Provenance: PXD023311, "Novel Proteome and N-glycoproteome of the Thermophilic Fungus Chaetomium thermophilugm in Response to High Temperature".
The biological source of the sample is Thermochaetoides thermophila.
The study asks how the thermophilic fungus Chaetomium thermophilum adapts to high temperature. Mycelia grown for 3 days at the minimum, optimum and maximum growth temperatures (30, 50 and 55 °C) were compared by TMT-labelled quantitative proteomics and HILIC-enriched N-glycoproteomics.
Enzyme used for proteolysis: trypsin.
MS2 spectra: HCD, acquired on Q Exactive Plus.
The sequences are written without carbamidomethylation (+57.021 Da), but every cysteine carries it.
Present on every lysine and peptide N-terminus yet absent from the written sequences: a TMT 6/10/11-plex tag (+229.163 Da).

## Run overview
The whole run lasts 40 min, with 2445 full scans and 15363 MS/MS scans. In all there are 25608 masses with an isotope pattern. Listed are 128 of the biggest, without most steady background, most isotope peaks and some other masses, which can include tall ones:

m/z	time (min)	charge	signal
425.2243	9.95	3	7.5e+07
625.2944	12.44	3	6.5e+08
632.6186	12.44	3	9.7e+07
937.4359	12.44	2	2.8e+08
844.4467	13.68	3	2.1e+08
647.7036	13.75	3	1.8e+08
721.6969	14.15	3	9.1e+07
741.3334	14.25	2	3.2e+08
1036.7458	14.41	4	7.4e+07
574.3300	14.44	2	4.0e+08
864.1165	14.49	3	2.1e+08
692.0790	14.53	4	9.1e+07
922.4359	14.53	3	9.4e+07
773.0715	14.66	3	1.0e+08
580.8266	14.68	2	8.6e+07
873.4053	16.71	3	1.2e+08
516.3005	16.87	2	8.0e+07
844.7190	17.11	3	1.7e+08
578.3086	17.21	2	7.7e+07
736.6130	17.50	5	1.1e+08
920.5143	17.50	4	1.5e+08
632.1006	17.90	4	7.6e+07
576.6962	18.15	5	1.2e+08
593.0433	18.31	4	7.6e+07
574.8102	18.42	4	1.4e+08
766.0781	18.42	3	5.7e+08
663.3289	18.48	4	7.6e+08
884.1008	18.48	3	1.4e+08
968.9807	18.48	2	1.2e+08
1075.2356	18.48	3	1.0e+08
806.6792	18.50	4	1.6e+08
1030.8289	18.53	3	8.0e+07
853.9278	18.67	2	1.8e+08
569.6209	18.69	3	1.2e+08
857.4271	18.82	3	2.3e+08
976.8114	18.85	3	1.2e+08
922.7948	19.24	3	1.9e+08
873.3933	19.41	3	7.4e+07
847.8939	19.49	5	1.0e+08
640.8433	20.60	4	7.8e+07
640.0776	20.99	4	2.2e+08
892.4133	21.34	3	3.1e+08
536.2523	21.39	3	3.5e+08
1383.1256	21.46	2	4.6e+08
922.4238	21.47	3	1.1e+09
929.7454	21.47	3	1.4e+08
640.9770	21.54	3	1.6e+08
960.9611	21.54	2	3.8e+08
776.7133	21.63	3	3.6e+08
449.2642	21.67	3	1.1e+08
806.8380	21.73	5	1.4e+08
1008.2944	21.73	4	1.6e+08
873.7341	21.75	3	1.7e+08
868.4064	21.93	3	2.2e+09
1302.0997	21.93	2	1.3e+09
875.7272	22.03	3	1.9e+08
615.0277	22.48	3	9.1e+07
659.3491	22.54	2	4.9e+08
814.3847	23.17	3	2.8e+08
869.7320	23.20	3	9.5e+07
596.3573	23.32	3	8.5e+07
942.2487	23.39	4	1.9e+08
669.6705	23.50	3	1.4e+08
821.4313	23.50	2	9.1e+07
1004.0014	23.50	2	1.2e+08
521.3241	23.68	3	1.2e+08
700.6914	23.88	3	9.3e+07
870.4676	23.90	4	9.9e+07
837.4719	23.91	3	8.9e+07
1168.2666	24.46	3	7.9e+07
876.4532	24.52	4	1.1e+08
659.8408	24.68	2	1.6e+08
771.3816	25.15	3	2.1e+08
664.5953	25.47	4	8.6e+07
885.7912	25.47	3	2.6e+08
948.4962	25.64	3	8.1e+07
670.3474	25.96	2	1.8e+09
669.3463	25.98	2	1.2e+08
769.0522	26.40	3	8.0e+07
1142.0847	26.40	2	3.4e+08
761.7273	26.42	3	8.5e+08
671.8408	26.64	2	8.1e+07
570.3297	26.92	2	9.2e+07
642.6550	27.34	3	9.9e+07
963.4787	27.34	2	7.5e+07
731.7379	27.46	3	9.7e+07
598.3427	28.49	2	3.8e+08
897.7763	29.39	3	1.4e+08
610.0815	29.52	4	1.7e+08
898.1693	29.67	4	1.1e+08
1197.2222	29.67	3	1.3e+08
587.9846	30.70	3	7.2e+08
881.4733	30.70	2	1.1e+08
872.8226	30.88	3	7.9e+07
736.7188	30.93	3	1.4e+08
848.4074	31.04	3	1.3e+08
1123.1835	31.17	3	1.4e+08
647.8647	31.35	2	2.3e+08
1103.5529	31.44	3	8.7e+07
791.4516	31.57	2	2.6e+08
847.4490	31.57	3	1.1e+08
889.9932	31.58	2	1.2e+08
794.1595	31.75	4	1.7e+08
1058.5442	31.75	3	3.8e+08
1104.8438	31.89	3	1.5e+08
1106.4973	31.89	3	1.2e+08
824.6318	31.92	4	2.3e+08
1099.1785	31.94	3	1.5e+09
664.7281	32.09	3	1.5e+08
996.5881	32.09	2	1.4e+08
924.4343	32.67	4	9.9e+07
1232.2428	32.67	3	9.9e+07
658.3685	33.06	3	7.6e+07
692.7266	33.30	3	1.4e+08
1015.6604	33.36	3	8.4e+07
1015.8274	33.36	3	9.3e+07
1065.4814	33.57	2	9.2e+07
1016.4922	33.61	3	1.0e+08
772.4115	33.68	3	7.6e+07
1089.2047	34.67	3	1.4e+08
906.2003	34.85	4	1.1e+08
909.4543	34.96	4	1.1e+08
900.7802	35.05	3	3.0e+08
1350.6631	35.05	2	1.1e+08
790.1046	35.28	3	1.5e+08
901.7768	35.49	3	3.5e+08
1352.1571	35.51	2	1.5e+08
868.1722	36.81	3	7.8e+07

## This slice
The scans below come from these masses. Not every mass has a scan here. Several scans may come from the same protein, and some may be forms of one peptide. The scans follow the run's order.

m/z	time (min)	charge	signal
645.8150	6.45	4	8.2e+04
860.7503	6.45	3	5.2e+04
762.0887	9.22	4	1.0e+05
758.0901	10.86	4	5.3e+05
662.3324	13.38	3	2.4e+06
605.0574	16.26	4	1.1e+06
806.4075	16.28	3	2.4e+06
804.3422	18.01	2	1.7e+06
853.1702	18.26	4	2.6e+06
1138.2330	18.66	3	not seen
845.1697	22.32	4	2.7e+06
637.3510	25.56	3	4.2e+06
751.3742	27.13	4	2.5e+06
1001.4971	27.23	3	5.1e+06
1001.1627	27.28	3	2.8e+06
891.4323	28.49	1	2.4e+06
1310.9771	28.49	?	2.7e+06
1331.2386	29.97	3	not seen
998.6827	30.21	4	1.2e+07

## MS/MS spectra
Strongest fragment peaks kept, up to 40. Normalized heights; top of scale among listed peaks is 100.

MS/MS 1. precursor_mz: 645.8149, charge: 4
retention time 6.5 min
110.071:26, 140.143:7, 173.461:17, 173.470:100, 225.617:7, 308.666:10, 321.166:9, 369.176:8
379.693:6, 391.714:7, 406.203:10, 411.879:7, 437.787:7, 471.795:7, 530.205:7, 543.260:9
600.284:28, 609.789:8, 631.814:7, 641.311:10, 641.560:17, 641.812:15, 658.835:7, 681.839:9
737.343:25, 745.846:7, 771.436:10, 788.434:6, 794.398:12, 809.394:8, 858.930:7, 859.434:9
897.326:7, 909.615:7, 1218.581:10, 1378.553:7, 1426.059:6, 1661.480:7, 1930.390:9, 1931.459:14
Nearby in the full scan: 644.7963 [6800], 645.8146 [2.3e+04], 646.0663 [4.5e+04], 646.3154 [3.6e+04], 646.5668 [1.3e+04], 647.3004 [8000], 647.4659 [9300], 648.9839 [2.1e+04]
Best candidate: DRDHSLHGNTPQQQHGHGSSR (confidence 90%)
From: Transcription initiation factor TFIID subunit 2 (CTHT_0067030, G0SGN9, Chaetomium thermophilum)
Ion assignments:
* 110.071 = H immonium
* 308.666 = b(3)^2
* 369.176 = y(7)^2
* 406.203 = y(4)
* 543.260 = y(5)
* 600.284 = y(6)
* 609.789 = y(11)^2
* 641.311 = prec-18^4
* 641.560 = prec-17^4
* 641.812 = prec-17^4 13C
* 681.839 = b(10)^2
* 737.343 = y(7)
* 745.846 = y(14)^2
* 794.398 = b(12)^2
* 1218.581 = y(11)

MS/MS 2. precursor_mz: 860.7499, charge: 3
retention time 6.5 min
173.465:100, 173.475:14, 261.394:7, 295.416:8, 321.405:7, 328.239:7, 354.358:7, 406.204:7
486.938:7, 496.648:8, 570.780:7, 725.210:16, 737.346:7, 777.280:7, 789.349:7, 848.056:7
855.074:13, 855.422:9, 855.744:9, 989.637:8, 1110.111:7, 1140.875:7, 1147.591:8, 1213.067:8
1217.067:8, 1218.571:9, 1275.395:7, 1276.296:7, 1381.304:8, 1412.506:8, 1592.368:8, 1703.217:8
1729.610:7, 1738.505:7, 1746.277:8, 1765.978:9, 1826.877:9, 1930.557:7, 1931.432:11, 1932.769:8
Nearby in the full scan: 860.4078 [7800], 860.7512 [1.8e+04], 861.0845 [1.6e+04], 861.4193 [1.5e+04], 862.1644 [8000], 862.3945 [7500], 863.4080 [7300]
The same neutral mass as scan 1, in a different charge state and at about the same time. The peaks in common include scan 1's y(4), y(7) and y(11).
Best candidate: DRDHSLHGNTPQQQHGHGSSR (confidence 60%)
From: Transcription initiation factor TFIID subunit 2 (CTHT_0067030, G0SGN9, Chaetomium thermophilum), if the peptide is right
Ion assignments:
* 406.204 = y(4)
* 737.346 = y(7)
* 855.074 = prec-17^3
* 1147.591 = b(8)
* 1218.571 = y(11)
* 1826.877 = b(14)-17

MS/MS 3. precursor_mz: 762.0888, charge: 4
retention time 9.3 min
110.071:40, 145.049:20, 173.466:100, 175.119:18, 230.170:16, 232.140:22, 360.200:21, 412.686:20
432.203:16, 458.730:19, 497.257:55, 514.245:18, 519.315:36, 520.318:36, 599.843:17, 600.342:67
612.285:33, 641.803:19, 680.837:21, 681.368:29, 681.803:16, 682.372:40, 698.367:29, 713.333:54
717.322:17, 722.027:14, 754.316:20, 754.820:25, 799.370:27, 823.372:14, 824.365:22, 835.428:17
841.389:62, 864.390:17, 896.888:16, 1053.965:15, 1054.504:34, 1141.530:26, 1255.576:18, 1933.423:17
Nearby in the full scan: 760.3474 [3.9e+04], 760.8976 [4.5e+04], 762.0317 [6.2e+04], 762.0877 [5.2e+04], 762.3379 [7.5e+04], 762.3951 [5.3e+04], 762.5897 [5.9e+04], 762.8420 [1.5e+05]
Best candidate: M[+15.9949]NVGDHQSTM[+15.9949]AGGNENSGGVQTDHQGR (confidence 99%)
From: Uncharacterized protein (CTHT_0032270, G0S553, Chaetomium thermophilum)
Ion assignments:
* 110.071 = H immonium
* 175.119 = y(1)
* 230.170 = intact tag
* 232.140 = y(2)
* 360.200 = y(3)
* 412.686 = y(7)-17^2
* 497.257 = y(4)
* 514.245 = b(7)^2
* 612.285 = y(5)
* 681.803 = b(10)^2
* 698.367 = b(5)-64
* 713.333 = y(6)
* 717.322 = b(11)^2
* 824.365 = y(7)-17
* 835.428 = b(6)-64
* 841.389 = y(7)
* 1054.504 = y(10)
* 1141.530 = y(11)
* 1255.576 = y(12)

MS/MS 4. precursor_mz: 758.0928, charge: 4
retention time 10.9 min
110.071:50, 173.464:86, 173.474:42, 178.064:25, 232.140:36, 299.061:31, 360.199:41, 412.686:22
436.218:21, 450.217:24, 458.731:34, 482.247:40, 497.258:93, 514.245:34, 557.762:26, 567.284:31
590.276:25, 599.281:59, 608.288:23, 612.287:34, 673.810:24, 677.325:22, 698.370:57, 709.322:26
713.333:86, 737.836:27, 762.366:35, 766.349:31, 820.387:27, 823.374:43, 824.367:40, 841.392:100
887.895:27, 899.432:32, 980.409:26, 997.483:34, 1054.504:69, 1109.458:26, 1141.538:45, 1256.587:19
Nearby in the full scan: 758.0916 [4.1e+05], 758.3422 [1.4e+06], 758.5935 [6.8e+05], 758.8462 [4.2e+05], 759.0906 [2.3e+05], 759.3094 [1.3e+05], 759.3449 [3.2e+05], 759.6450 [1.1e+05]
Against scan 3, the neutral mass is about 15.98 Da lighter. Recurring here: scan 3's y(2), y(3), y(4), y(5), y(6), y(7), y(10) and y(11). Shifted by that mass, divided by the ion's charge: that scan's b(10)^2 to 673.810, b(11)^2 to 709.322.
Best candidate: M[+15.9949]NVGDHQSTMAGGNENSGGVQTDHQGR (confidence 99%)
From: Uncharacterized protein (CTHT_0032270, G0S553, Chaetomium thermophilum)
Ion assignments:
* 110.071 = H immonium
* 232.140 = y(2)
* 360.199 = y(3)
* 412.686 = y(7)-17^2
* 450.217 = b(6)^2
* 497.258 = y(4)
* 514.245 = b(7)^2
* 557.762 = b(8)^2
* 599.281 = b(9)-18^2
* 608.288 = b(9)^2
* 612.287 = y(5)
* 673.810 = b(10)^2
* 698.370 = b(5)-64
* 709.322 = b(11)^2
* 713.333 = y(6)
* 737.836 = b(12)^2
* 762.366 = b(5)
* 766.349 = b(13)^2
* 823.374 = b(14)^2
* 824.367 = y(7)-17
* 841.392 = y(7)
* 887.895 = b(15)^2
* 899.432 = b(6)
* 997.483 = y(9)
* 1054.504 = y(10)
* 1141.538 = y(11)

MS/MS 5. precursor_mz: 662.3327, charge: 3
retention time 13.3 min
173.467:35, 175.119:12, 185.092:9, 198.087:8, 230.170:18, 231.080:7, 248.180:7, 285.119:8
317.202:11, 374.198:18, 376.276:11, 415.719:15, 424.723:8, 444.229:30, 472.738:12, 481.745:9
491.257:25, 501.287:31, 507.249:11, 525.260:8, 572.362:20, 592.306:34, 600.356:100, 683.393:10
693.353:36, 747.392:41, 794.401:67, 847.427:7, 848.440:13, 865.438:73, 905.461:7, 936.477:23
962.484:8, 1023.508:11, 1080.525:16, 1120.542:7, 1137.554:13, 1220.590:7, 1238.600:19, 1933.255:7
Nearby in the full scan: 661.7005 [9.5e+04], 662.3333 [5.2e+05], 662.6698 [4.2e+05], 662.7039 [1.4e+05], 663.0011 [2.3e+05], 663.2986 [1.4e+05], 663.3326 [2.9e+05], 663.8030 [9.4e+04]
Best candidate: SPSVM[+15.9949]TGGSAATTTGATSR (confidence 99%)
From: Uncharacterized protein (CTHT_0052600, G0SDQ3, Chaetomium thermophilum)
Ion assignments:
* 175.119 = y(1)
* 185.092 = int(PS)
* 230.170 = intact tag
* 317.202 = b(1)
* 491.257 = y(5)
* 501.287 = b(3)
* 572.362 = a(4)
* 592.306 = y(6)
* 600.356 = b(4)
* 683.393 = b(5)-64
* 693.353 = y(7)
* 747.392 = b(5)
* 794.401 = y(8)
* 847.427 = y(9)-18
* 848.440 = b(6)
* 865.438 = y(9)
* 905.461 = b(7)
* 936.477 = y(10)
* 962.484 = b(8)
* 1023.508 = y(11)
* 1080.525 = y(12)
* 1120.542 = b(10)
* 1137.554 = y(13)
* 1220.590 = y(14)-18
* 1238.600 = y(14)

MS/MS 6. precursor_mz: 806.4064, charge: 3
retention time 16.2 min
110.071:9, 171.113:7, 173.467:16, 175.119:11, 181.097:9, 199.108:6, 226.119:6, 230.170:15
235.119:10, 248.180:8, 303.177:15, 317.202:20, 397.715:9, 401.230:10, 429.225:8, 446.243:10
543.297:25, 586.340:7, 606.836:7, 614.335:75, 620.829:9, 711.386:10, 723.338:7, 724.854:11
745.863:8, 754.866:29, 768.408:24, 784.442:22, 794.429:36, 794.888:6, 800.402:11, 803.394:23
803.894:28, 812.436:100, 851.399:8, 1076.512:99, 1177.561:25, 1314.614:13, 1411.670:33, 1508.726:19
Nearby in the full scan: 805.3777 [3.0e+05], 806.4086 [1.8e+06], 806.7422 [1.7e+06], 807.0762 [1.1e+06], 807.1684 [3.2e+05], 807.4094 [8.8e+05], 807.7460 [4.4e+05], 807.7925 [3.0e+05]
Best candidate: SPEAPTPPPHTPQQYGAEQR (confidence 99%)
From: Putative chitin synthase regulatory factor (CTHT_0059700, G0SEU1, Chaetomium thermophilum)
Ion assignments:
* 110.071 = H immonium
* 171.113 = int(PT-28)
* 175.119 = y(1)
* 181.097 = int(PT-18)
* 199.108 = int(PT)
* 226.119 = int(PQ)
* 230.170 = intact tag
* 235.119 = int(PH)
* 303.177 = y(2)
* 317.202 = b(1)
* 429.225 = int(PPPH)
* 543.297 = b(3)
* 586.340 = a(4)
* 614.335 = b(4)
* 620.829 = b(10)^2
* 711.386 = b(5)
* 723.338 = y(6)
* 745.863 = y(13)-18^2
* 754.866 = y(13)^2
* 784.442 = a(6)
* 794.429 = b(6)-18
* 800.402 = prec-18^3
* 803.394 = y(14)^2
* 803.894 = y(14)^2 13C
* 812.436 = b(6)
* 851.399 = y(7)
* 1076.512 = y(9)
* 1177.561 = y(10)
* 1314.614 = y(11)
* 1411.670 = y(12)
* 1508.726 = y(13)

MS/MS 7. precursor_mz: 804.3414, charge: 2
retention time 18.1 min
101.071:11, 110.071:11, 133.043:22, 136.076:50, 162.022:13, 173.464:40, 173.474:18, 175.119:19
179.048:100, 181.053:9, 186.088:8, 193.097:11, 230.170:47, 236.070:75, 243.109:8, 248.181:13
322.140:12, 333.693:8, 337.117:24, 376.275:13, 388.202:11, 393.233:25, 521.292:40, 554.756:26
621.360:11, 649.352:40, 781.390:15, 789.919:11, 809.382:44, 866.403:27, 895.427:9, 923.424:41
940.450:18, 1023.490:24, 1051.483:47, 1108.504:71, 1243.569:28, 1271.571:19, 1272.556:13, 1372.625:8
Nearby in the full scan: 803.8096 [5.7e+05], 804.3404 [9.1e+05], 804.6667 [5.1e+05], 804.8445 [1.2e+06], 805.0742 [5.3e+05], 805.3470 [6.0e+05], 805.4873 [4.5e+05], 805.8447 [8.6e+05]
Best candidate: YQQCGGQGYTGC (confidence 99%)
From: lytic cellulose monooxygenase (C4-dehydrogenating) (CTHT_0022130, G0S408, Chaetomium thermophilum)
Ion assignments:
* 101.071 = Q immonium
* 133.043 = C(cam) immonium
* 136.076 = Y immonium
* 179.048 = y(1)
* 186.088 = int(GQ)
* 230.170 = intact tag
* 236.070 = y(2)
* 243.109 = int(GGQ)
* 322.140 = int(GYT)
* 337.117 = y(3)
* 393.233 = b(1)
* 521.292 = b(2)
* 621.360 = a(3)
* 649.352 = b(3)
* 781.390 = a(4)
* 809.382 = b(4)
* 866.403 = b(5)
* 895.427 = a(6)
* 923.424 = b(6)
* 1023.490 = a(7)
* 1051.483 = b(7)
* 1108.504 = b(8)
* 1243.569 = a(9)
* 1271.571 = b(9)
* 1372.625 = b(10)

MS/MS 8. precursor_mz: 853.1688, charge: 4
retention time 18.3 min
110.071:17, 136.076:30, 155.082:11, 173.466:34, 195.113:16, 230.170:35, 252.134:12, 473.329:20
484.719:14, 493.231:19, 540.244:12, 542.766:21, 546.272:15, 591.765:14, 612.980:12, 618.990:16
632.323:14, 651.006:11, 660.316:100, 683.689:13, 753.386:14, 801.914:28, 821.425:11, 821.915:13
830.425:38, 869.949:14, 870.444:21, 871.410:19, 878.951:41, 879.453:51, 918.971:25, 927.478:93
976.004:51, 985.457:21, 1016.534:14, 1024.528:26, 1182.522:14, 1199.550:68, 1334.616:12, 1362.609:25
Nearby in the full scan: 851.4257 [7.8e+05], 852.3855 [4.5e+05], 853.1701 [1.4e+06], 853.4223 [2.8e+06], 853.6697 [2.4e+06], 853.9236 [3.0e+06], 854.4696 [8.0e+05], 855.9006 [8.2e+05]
Best candidate: DSNNPNNVDYPPPPGPPPSHANSNNNKP (confidence 99%)
From: Uncharacterized protein (CTHT_0054550, G0SBR8, Chaetomium thermophilum)
Ion assignments:
* 110.071 = H immonium
* 136.076 = Y immonium
* 155.082 = int(PG)
* 195.113 = int(PP)
* 230.170 = intact tag
* 252.134 = int(PPG)
* 473.329 = y(2)
* 540.244 = int(PNNVD)
* 546.272 = b(3)
* 632.323 = a(4)
* 651.006 = y(17)^3
* 660.316 = b(4)
* 753.386 = y(12)^2
* 801.914 = y(13)^2
* 821.425 = y(14)-18^2
* 821.915 = y(14)-17^2
* 830.425 = y(14)^2
* 869.949 = y(15)-18^2
* 870.444 = y(15)-17^2
* 871.410 = b(6)
* 878.951 = y(15)^2
* 879.453 = y(15)^2 13C
* 918.971 = y(16)-17^2
* 927.478 = y(16)^2
* 976.004 = y(17)^2
* 985.457 = b(7)
* 1016.534 = y(7)
* 1024.528 = y(18)^2
* 1182.522 = b(9)-17
* 1199.550 = b(9)
* 1334.616 = a(10)
* 1362.609 = b(10)

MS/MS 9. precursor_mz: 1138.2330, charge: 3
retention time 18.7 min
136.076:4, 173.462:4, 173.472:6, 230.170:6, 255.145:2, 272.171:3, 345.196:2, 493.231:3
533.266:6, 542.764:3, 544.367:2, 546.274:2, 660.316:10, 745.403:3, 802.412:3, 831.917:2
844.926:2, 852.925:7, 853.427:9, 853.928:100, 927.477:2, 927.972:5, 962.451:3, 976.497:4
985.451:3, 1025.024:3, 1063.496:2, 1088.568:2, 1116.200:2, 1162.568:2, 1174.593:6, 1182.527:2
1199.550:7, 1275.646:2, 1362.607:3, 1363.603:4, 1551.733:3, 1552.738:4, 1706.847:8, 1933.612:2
Best candidate: DSNNPNNVDYPPPPGPPPSHANSNN[+0.9840]NKP selected as M+2 (confidence 25%) / DSNNPNNVDYPPPPGPPPSHAN[+0.9840]SNNNKP selected as M+2 (confidence 25%) / DSNNPNNVDYPPPPGPPPSHANSN[+0.9840]NNKP selected as M+2 (confidence 25%) / DSNNPNNVDYPPPPGPPPSHANSNNN[+0.9840]KP selected as M+2 (confidence 15%)
From: Uncharacterized protein (CTHT_0054550, G0SBR8, Chaetomium thermophilum)
Ion assignments for the first candidate:
* 136.076 = Y immonium
* 230.170 = intact tag
* 345.196 = b(1)
* 546.274 = b(3)
* 660.316 = b(4)
* 802.412 = y(13)^2
* 927.972 = y(16)^2
* 976.497 = y(17)^2
* 985.451 = b(7)
* 1025.024 = y(18)^2
* 1182.527 = b(9)-17
* 1199.550 = b(9)
* 1362.607 = b(10)
* 1363.603 = b(10) 13C

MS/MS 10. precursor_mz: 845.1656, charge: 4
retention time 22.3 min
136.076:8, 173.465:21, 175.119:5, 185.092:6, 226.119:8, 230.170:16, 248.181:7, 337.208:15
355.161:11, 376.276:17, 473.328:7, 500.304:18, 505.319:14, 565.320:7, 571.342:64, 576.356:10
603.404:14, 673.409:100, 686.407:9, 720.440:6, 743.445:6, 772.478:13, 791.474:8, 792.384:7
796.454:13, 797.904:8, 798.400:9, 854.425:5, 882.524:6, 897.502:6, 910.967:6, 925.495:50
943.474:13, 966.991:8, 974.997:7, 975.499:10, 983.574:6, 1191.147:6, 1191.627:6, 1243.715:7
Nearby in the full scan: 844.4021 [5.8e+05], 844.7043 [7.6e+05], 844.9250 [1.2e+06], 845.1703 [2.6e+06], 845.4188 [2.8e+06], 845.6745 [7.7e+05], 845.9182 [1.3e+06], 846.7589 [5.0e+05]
Best candidate: QAAAPQEPSSESSDCSTATPSSSLVPAEK (confidence 90%)
From: Large ribosomal subunit protein mL38 (CTHT_0028920, G0S7V2, Chaetomium thermophilum)
Ion assignments:
* 185.092 = int(PS)
* 226.119 = int(PQ)
* 230.170 = intact tag
* 337.208 = y(4)^2
* 355.161 = int(PQE)
* 376.276 = y(1)
* 500.304 = b(3)
* 505.319 = y(2)
* 565.320 = y(9)-17^2
* 571.342 = b(4)
* 576.356 = y(3)
* 673.409 = y(4)
* 772.478 = y(5)
* 796.454 = b(6)
* 897.502 = a(7)
* 925.495 = b(7)
* 1243.715 = y(10)

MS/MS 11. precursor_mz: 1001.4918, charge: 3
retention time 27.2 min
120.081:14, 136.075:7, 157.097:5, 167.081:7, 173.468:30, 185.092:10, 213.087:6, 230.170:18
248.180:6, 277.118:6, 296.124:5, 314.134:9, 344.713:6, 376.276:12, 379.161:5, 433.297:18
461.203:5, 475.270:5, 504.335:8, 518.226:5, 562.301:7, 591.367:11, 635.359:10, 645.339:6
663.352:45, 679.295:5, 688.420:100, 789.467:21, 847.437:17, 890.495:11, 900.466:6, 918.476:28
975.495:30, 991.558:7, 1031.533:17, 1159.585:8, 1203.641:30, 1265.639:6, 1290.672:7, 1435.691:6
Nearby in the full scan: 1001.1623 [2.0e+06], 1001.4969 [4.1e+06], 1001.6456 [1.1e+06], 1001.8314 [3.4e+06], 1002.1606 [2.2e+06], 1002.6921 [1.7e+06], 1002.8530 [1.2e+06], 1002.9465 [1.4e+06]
Best candidate: TGSSTPSAGPSFEFESPDTTTPSAGK selected as M+1 (confidence 99%)
From: Uncharacterized protein (CTHT_0052600, G0SDQ3, Chaetomium thermophilum)
Ion assignments:
* 120.081 = F immonium
* 157.097 = int(PS-28)
* 167.081 = int(PS-18)
* 185.092 = int(PS)
* 213.087 = int(PD)
* 230.170 = intact tag
* 277.118 = int(FE)
* 296.124 = int(ESP-18)
* 314.134 = int(ESP)
* 344.713 = y(5)^2
* 376.276 = y(1)
* 433.297 = y(2)
* 461.203 = int(PSFE)
* 475.270 = b(3)
* 504.335 = y(3)
* 562.301 = b(4)
* 591.367 = y(4)
* 635.359 = a(5)
* 645.339 = b(5)-18
* 663.352 = b(5)
* 688.420 = y(5)
* 789.467 = y(6)
* 847.437 = b(7)
* 900.466 = b(8)-18
* 918.476 = b(8)
* 975.495 = b(9)
* 991.558 = y(8)
* 1159.585 = b(11)
* 1203.641 = y(10)
* 1290.672 = y(11)
* 1435.691 = b(13)

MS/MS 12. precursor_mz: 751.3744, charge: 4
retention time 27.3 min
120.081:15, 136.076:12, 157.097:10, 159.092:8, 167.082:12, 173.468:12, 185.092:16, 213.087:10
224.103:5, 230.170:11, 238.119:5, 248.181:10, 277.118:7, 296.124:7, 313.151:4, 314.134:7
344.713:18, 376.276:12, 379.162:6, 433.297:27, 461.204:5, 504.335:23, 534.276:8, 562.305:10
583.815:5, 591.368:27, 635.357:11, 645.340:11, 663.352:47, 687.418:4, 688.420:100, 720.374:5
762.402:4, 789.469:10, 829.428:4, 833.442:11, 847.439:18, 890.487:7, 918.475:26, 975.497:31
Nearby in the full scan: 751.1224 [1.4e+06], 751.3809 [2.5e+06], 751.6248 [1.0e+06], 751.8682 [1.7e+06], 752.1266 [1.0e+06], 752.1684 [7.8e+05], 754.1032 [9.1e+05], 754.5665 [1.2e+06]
Best candidate: TGSSTPSAGPSFEFESPDTTTPSAGK selected as M+1 (confidence 90%)
From: Uncharacterized protein (CTHT_0052600, G0SDQ3, Chaetomium thermophilum)
Ion assignments:
* 120.081 = F immonium
* 157.097 = int(PS-28)
* 167.082 = int(PS-18)
* 185.092 = int(PS)
* 213.087 = int(PD)
* 230.170 = intact tag
* 277.118 = int(FE)
* 296.124 = int(ESP-18)
* 313.151 = int(PSAG)
* 314.134 = int(ESP)
* 344.713 = y(5)^2
* 376.276 = y(1)
* 433.297 = y(2)
* 461.204 = int(PSFE)
* 504.335 = y(3)
* 562.305 = b(4)
* 591.368 = y(4)
* 635.357 = a(5)
* 645.340 = b(5)-18
* 663.352 = b(5)
* 688.420 = y(5)
* 789.469 = y(6)
* 829.428 = b(7)-18
* 847.439 = b(7)
* 918.475 = b(8)
* 975.497 = b(9)

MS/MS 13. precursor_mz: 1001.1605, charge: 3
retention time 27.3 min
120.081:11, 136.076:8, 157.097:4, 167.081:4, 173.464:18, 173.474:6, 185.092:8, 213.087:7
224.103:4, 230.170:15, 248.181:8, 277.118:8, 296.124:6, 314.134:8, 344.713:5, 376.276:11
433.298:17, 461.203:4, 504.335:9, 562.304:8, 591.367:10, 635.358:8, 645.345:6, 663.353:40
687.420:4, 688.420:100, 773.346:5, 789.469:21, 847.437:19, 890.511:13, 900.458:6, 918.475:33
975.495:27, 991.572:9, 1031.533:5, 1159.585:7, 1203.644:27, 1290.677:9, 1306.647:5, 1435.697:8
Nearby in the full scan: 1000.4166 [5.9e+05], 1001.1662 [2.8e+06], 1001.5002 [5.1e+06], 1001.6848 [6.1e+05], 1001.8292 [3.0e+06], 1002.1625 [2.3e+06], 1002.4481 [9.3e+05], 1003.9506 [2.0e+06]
Best candidate: TGSSTPSAGPSFEFESPDTTTPSAGK (confidence 99%)
From: Uncharacterized protein (CTHT_0052600, G0SDQ3, Chaetomium thermophilum)
Ion assignments:
* 120.081 = F immonium
* 157.097 = int(PS-28)
* 167.081 = int(PS-18)
* 185.092 = int(PS)
* 213.087 = int(PD)
* 230.170 = intact tag
* 277.118 = int(FE)
* 296.124 = int(ESP-18)
* 314.134 = int(ESP)
* 344.713 = y(5)^2
* 376.276 = y(1)
* 433.298 = y(2)
* 461.203 = int(PSFE)
* 504.335 = y(3)
* 562.304 = b(4)
* 591.367 = y(4)
* 635.358 = a(5)
* 645.345 = b(5)-18
* 663.353 = b(5)
* 688.420 = y(5)
* 789.469 = y(6)
* 847.437 = b(7)
* 890.511 = y(7)
* 900.458 = b(8)-18
* 918.475 = b(8)
* 975.495 = b(9)
* 991.572 = y(8)
* 1159.585 = b(11)
* 1203.644 = y(10)
* 1290.677 = y(11)
* 1306.647 = b(12)
* 1435.697 = b(13)

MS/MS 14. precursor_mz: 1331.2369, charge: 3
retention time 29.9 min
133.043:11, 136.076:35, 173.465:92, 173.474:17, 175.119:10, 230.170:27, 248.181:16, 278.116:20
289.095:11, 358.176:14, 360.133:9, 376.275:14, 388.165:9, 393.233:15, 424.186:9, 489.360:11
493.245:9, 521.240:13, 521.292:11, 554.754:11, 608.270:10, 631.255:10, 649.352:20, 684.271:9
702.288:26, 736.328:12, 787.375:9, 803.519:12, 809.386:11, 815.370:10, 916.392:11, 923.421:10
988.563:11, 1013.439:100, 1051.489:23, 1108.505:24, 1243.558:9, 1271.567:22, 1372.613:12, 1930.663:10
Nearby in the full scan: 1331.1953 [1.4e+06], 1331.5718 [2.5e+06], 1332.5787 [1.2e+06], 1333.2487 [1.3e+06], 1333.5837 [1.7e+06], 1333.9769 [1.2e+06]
Compared with scan 7, this peptide measures about 2384.02 Da heavier. Recurring here: that scan's b(2), b(3), b(4), b(6), b(7), b(8), b(9) and b(10).
Best candidate: YQQCGGQGYTGCTQCVPGSTCQAISPPYYSQCV (confidence 90%)
From: lytic cellulose monooxygenase (C4-dehydrogenating) (CTHT_0022130, G0S408, Chaetomium thermophilum)
Ion assignments:
* 133.043 = C(cam) immonium
* 136.076 = Y immonium
* 230.170 = intact tag
* 278.116 = y(2)
* 289.095 = int(QC)
* 358.176 = int(PPY)
* 360.133 = int(CQA)
* 388.165 = y(3)-18
* 393.233 = b(1)
* 424.186 = int(PYY)
* 521.240 = int(PPYY)
* 521.292 = b(2)
* 608.270 = int(PPYYS)
* 631.255 = int(PGSTCQ)
* 649.352 = b(3)
* 736.328 = int(PPYYSQ)
* 809.386 = b(4)
* 916.392 = y(7)
* 923.421 = b(6)
* 1013.439 = y(8)
* 1051.489 = b(7)
* 1108.505 = b(8)
* 1271.567 = b(9)
* 1372.613 = b(10)

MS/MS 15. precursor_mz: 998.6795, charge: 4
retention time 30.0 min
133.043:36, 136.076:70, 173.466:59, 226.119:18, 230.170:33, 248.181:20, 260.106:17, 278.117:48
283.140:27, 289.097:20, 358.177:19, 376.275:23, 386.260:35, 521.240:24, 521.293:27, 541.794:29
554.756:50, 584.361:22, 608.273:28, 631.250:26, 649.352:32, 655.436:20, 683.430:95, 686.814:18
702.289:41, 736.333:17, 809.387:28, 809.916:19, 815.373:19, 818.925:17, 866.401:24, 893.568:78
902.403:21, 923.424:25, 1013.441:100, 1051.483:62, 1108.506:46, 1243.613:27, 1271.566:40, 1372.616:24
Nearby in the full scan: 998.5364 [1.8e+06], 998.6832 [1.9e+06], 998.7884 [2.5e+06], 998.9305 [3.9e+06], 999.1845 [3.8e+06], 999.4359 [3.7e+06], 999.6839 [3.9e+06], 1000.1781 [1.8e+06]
Same neutral mass as scan 14, at another charge and at about the same time. Recurring here: that scan's b(4), b(6), b(7), b(8), b(9), b(10), y(2) and y(8).
Best candidate: YQQCGGQGYTGCTQCVPGSTCQAISPPYYSQCV (confidence 90%)
From: lytic cellulose monooxygenase (C4-dehydrogenating) (CTHT_0022130, G0S408, Chaetomium thermophilum)
Ion assignments:
* 133.043 = C(cam) immonium
* 136.076 = Y immonium
* 230.170 = intact tag
* 260.106 = y(2)-18
* 278.117 = y(2)
* 358.177 = int(PPY)
* 521.240 = int(PPYY)
* 521.293 = b(2)
* 608.273 = int(PPYYS)
* 631.250 = int(PGSTCQ)
* 649.352 = b(3)
* 736.333 = int(PPYYSQ)
* 809.387 = b(4)
* 866.401 = b(5)
* 923.424 = b(6)
* 1013.441 = y(8)
* 1051.483 = b(7)
* 1108.506 = b(8)
* 1271.566 = b(9)
* 1372.616 = b(10)

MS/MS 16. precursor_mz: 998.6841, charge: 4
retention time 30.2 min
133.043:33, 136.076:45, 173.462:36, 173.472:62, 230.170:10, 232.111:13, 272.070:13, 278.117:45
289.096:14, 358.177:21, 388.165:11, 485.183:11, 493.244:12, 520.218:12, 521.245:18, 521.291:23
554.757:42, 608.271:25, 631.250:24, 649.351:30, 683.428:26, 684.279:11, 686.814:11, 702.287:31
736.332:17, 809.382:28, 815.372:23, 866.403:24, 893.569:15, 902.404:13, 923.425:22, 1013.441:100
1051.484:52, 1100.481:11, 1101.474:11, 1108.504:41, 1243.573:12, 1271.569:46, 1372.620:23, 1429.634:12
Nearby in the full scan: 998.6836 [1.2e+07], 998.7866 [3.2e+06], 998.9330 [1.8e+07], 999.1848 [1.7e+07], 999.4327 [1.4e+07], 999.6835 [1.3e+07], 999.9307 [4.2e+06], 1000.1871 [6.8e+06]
The same precursor as scan 15 and at about the same time. Recurring here: that scan's b(5), b(6), b(7), b(8), b(9), b(10), y(2) and y(8).
Best candidate: YQQCGGQGYTGCTQCVPGSTCQAISPPYYSQCV (confidence 90%)
From: lytic cellulose monooxygenase (C4-dehydrogenating) (CTHT_0022130, G0S408, Chaetomium thermophilum)
Ion assignments:
* 133.043 = C(cam) immonium
* 136.076 = Y immonium
* 230.170 = intact tag
* 278.117 = y(2)
* 289.096 = int(QC)
* 358.177 = int(PPY)
* 388.165 = y(3)-18
* 521.291 = b(2)
* 608.271 = int(PPYYS)
* 631.250 = int(PGSTCQ)
* 649.351 = b(3)
* 736.332 = int(PPYYSQ)
* 809.382 = b(4)
* 866.403 = b(5)
* 923.425 = b(6)
* 1013.441 = y(8)
* 1051.484 = b(7)
* 1100.481 = y(9)
* 1108.504 = b(8)
* 1243.573 = a(9)
* 1271.569 = b(9)
* 1372.620 = b(10)
* 1429.634 = b(11)

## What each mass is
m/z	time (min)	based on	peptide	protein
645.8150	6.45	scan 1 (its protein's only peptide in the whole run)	DRDHSLHGNTPQQQHGHGSSR	Transcription initiation factor TFIID subunit 2 (G0SGN9) (rests on one peptide)
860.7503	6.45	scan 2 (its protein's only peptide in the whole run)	DRDHSLHGNTPQQQHGHGSSR (uncertain)	Transcription initiation factor TFIID subunit 2 (G0SGN9), if the peptide is right (rests on one peptide)
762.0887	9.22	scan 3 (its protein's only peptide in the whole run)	M[+15.9949]NVGDHQSTM[+15.9949]AGGNENSGGVQTDHQGR	Uncharacterized protein (G0S553) (rests on one peptide)
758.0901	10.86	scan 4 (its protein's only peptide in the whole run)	M[+15.9949]NVGDHQSTMAGGNENSGGVQTDHQGR	Uncharacterized protein (G0S553) (rests on one peptide)
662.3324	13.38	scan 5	SPSVM[+15.9949]TGGSAATTTGATSR	Uncharacterized protein (G0SDQ3)
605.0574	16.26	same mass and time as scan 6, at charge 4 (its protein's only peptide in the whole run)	SPEAPTPPPHTPQQYGAEQR	Putative chitin synthase regulatory factor (G0SEU1) (rests on one peptide)
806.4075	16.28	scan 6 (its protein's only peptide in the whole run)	SPEAPTPPPHTPQQYGAEQR	Putative chitin synthase regulatory factor (G0SEU1) (rests on one peptide)
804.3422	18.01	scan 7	YQQCGGQGYTGC	lytic cellulose monooxygenase (C4-dehydrogenating) (G0S408)
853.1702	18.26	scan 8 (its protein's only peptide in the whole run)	DSNNPNNVDYPPPPGPPPSHANSNNNKP	Uncharacterized protein (G0SBR8) (rests on one peptide)
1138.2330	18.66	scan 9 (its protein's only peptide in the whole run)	DSNNPNNVDYPPPPGPPPSHANSNN[+0.9840]NKP selected as M+2 (uncertain)	Uncharacterized protein (G0SBR8) (rests on one peptide)
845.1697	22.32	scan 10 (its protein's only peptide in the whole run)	QAAAPQEPSSESSDCSTATPSSSLVPAEK	Large ribosomal subunit protein mL38 (G0S7V2) (rests on one peptide)
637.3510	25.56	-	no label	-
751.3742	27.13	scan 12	TGSSTPSAGPSFEFESPDTTTPSAGK selected as M+1	Uncharacterized protein (G0SDQ3)
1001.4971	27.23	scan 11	TGSSTPSAGPSFEFESPDTTTPSAGK selected as M+1	Uncharacterized protein (G0SDQ3)
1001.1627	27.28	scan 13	TGSSTPSAGPSFEFESPDTTTPSAGK	Uncharacterized protein (G0SDQ3)
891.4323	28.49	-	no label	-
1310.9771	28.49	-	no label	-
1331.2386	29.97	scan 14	YQQCGGQGYTGCTQCVPGSTCQAISPPYYSQCV	lytic cellulose monooxygenase (C4-dehydrogenating) (G0S408)
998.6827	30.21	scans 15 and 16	YQQCGGQGYTGCTQCVPGSTCQAISPPYYSQCV	lytic cellulose monooxygenase (C4-dehydrogenating) (G0S408)

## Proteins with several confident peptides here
- Scans 5, 11, 12 and 13: 2 peptides of Uncharacterized protein (CTHT_0052600, G0SDQ3, Chaetomium thermophilum). These scans cover residues 629-673 of its 958 residues.
- Scans 7, 14, 15 and 16: 2 peptides of lytic cellulose monooxygenase (C4-dehydrogenating) (CTHT_0022130, G0S408, Chaetomium thermophilum). These scans cover residues 290-322 of its 322 residues.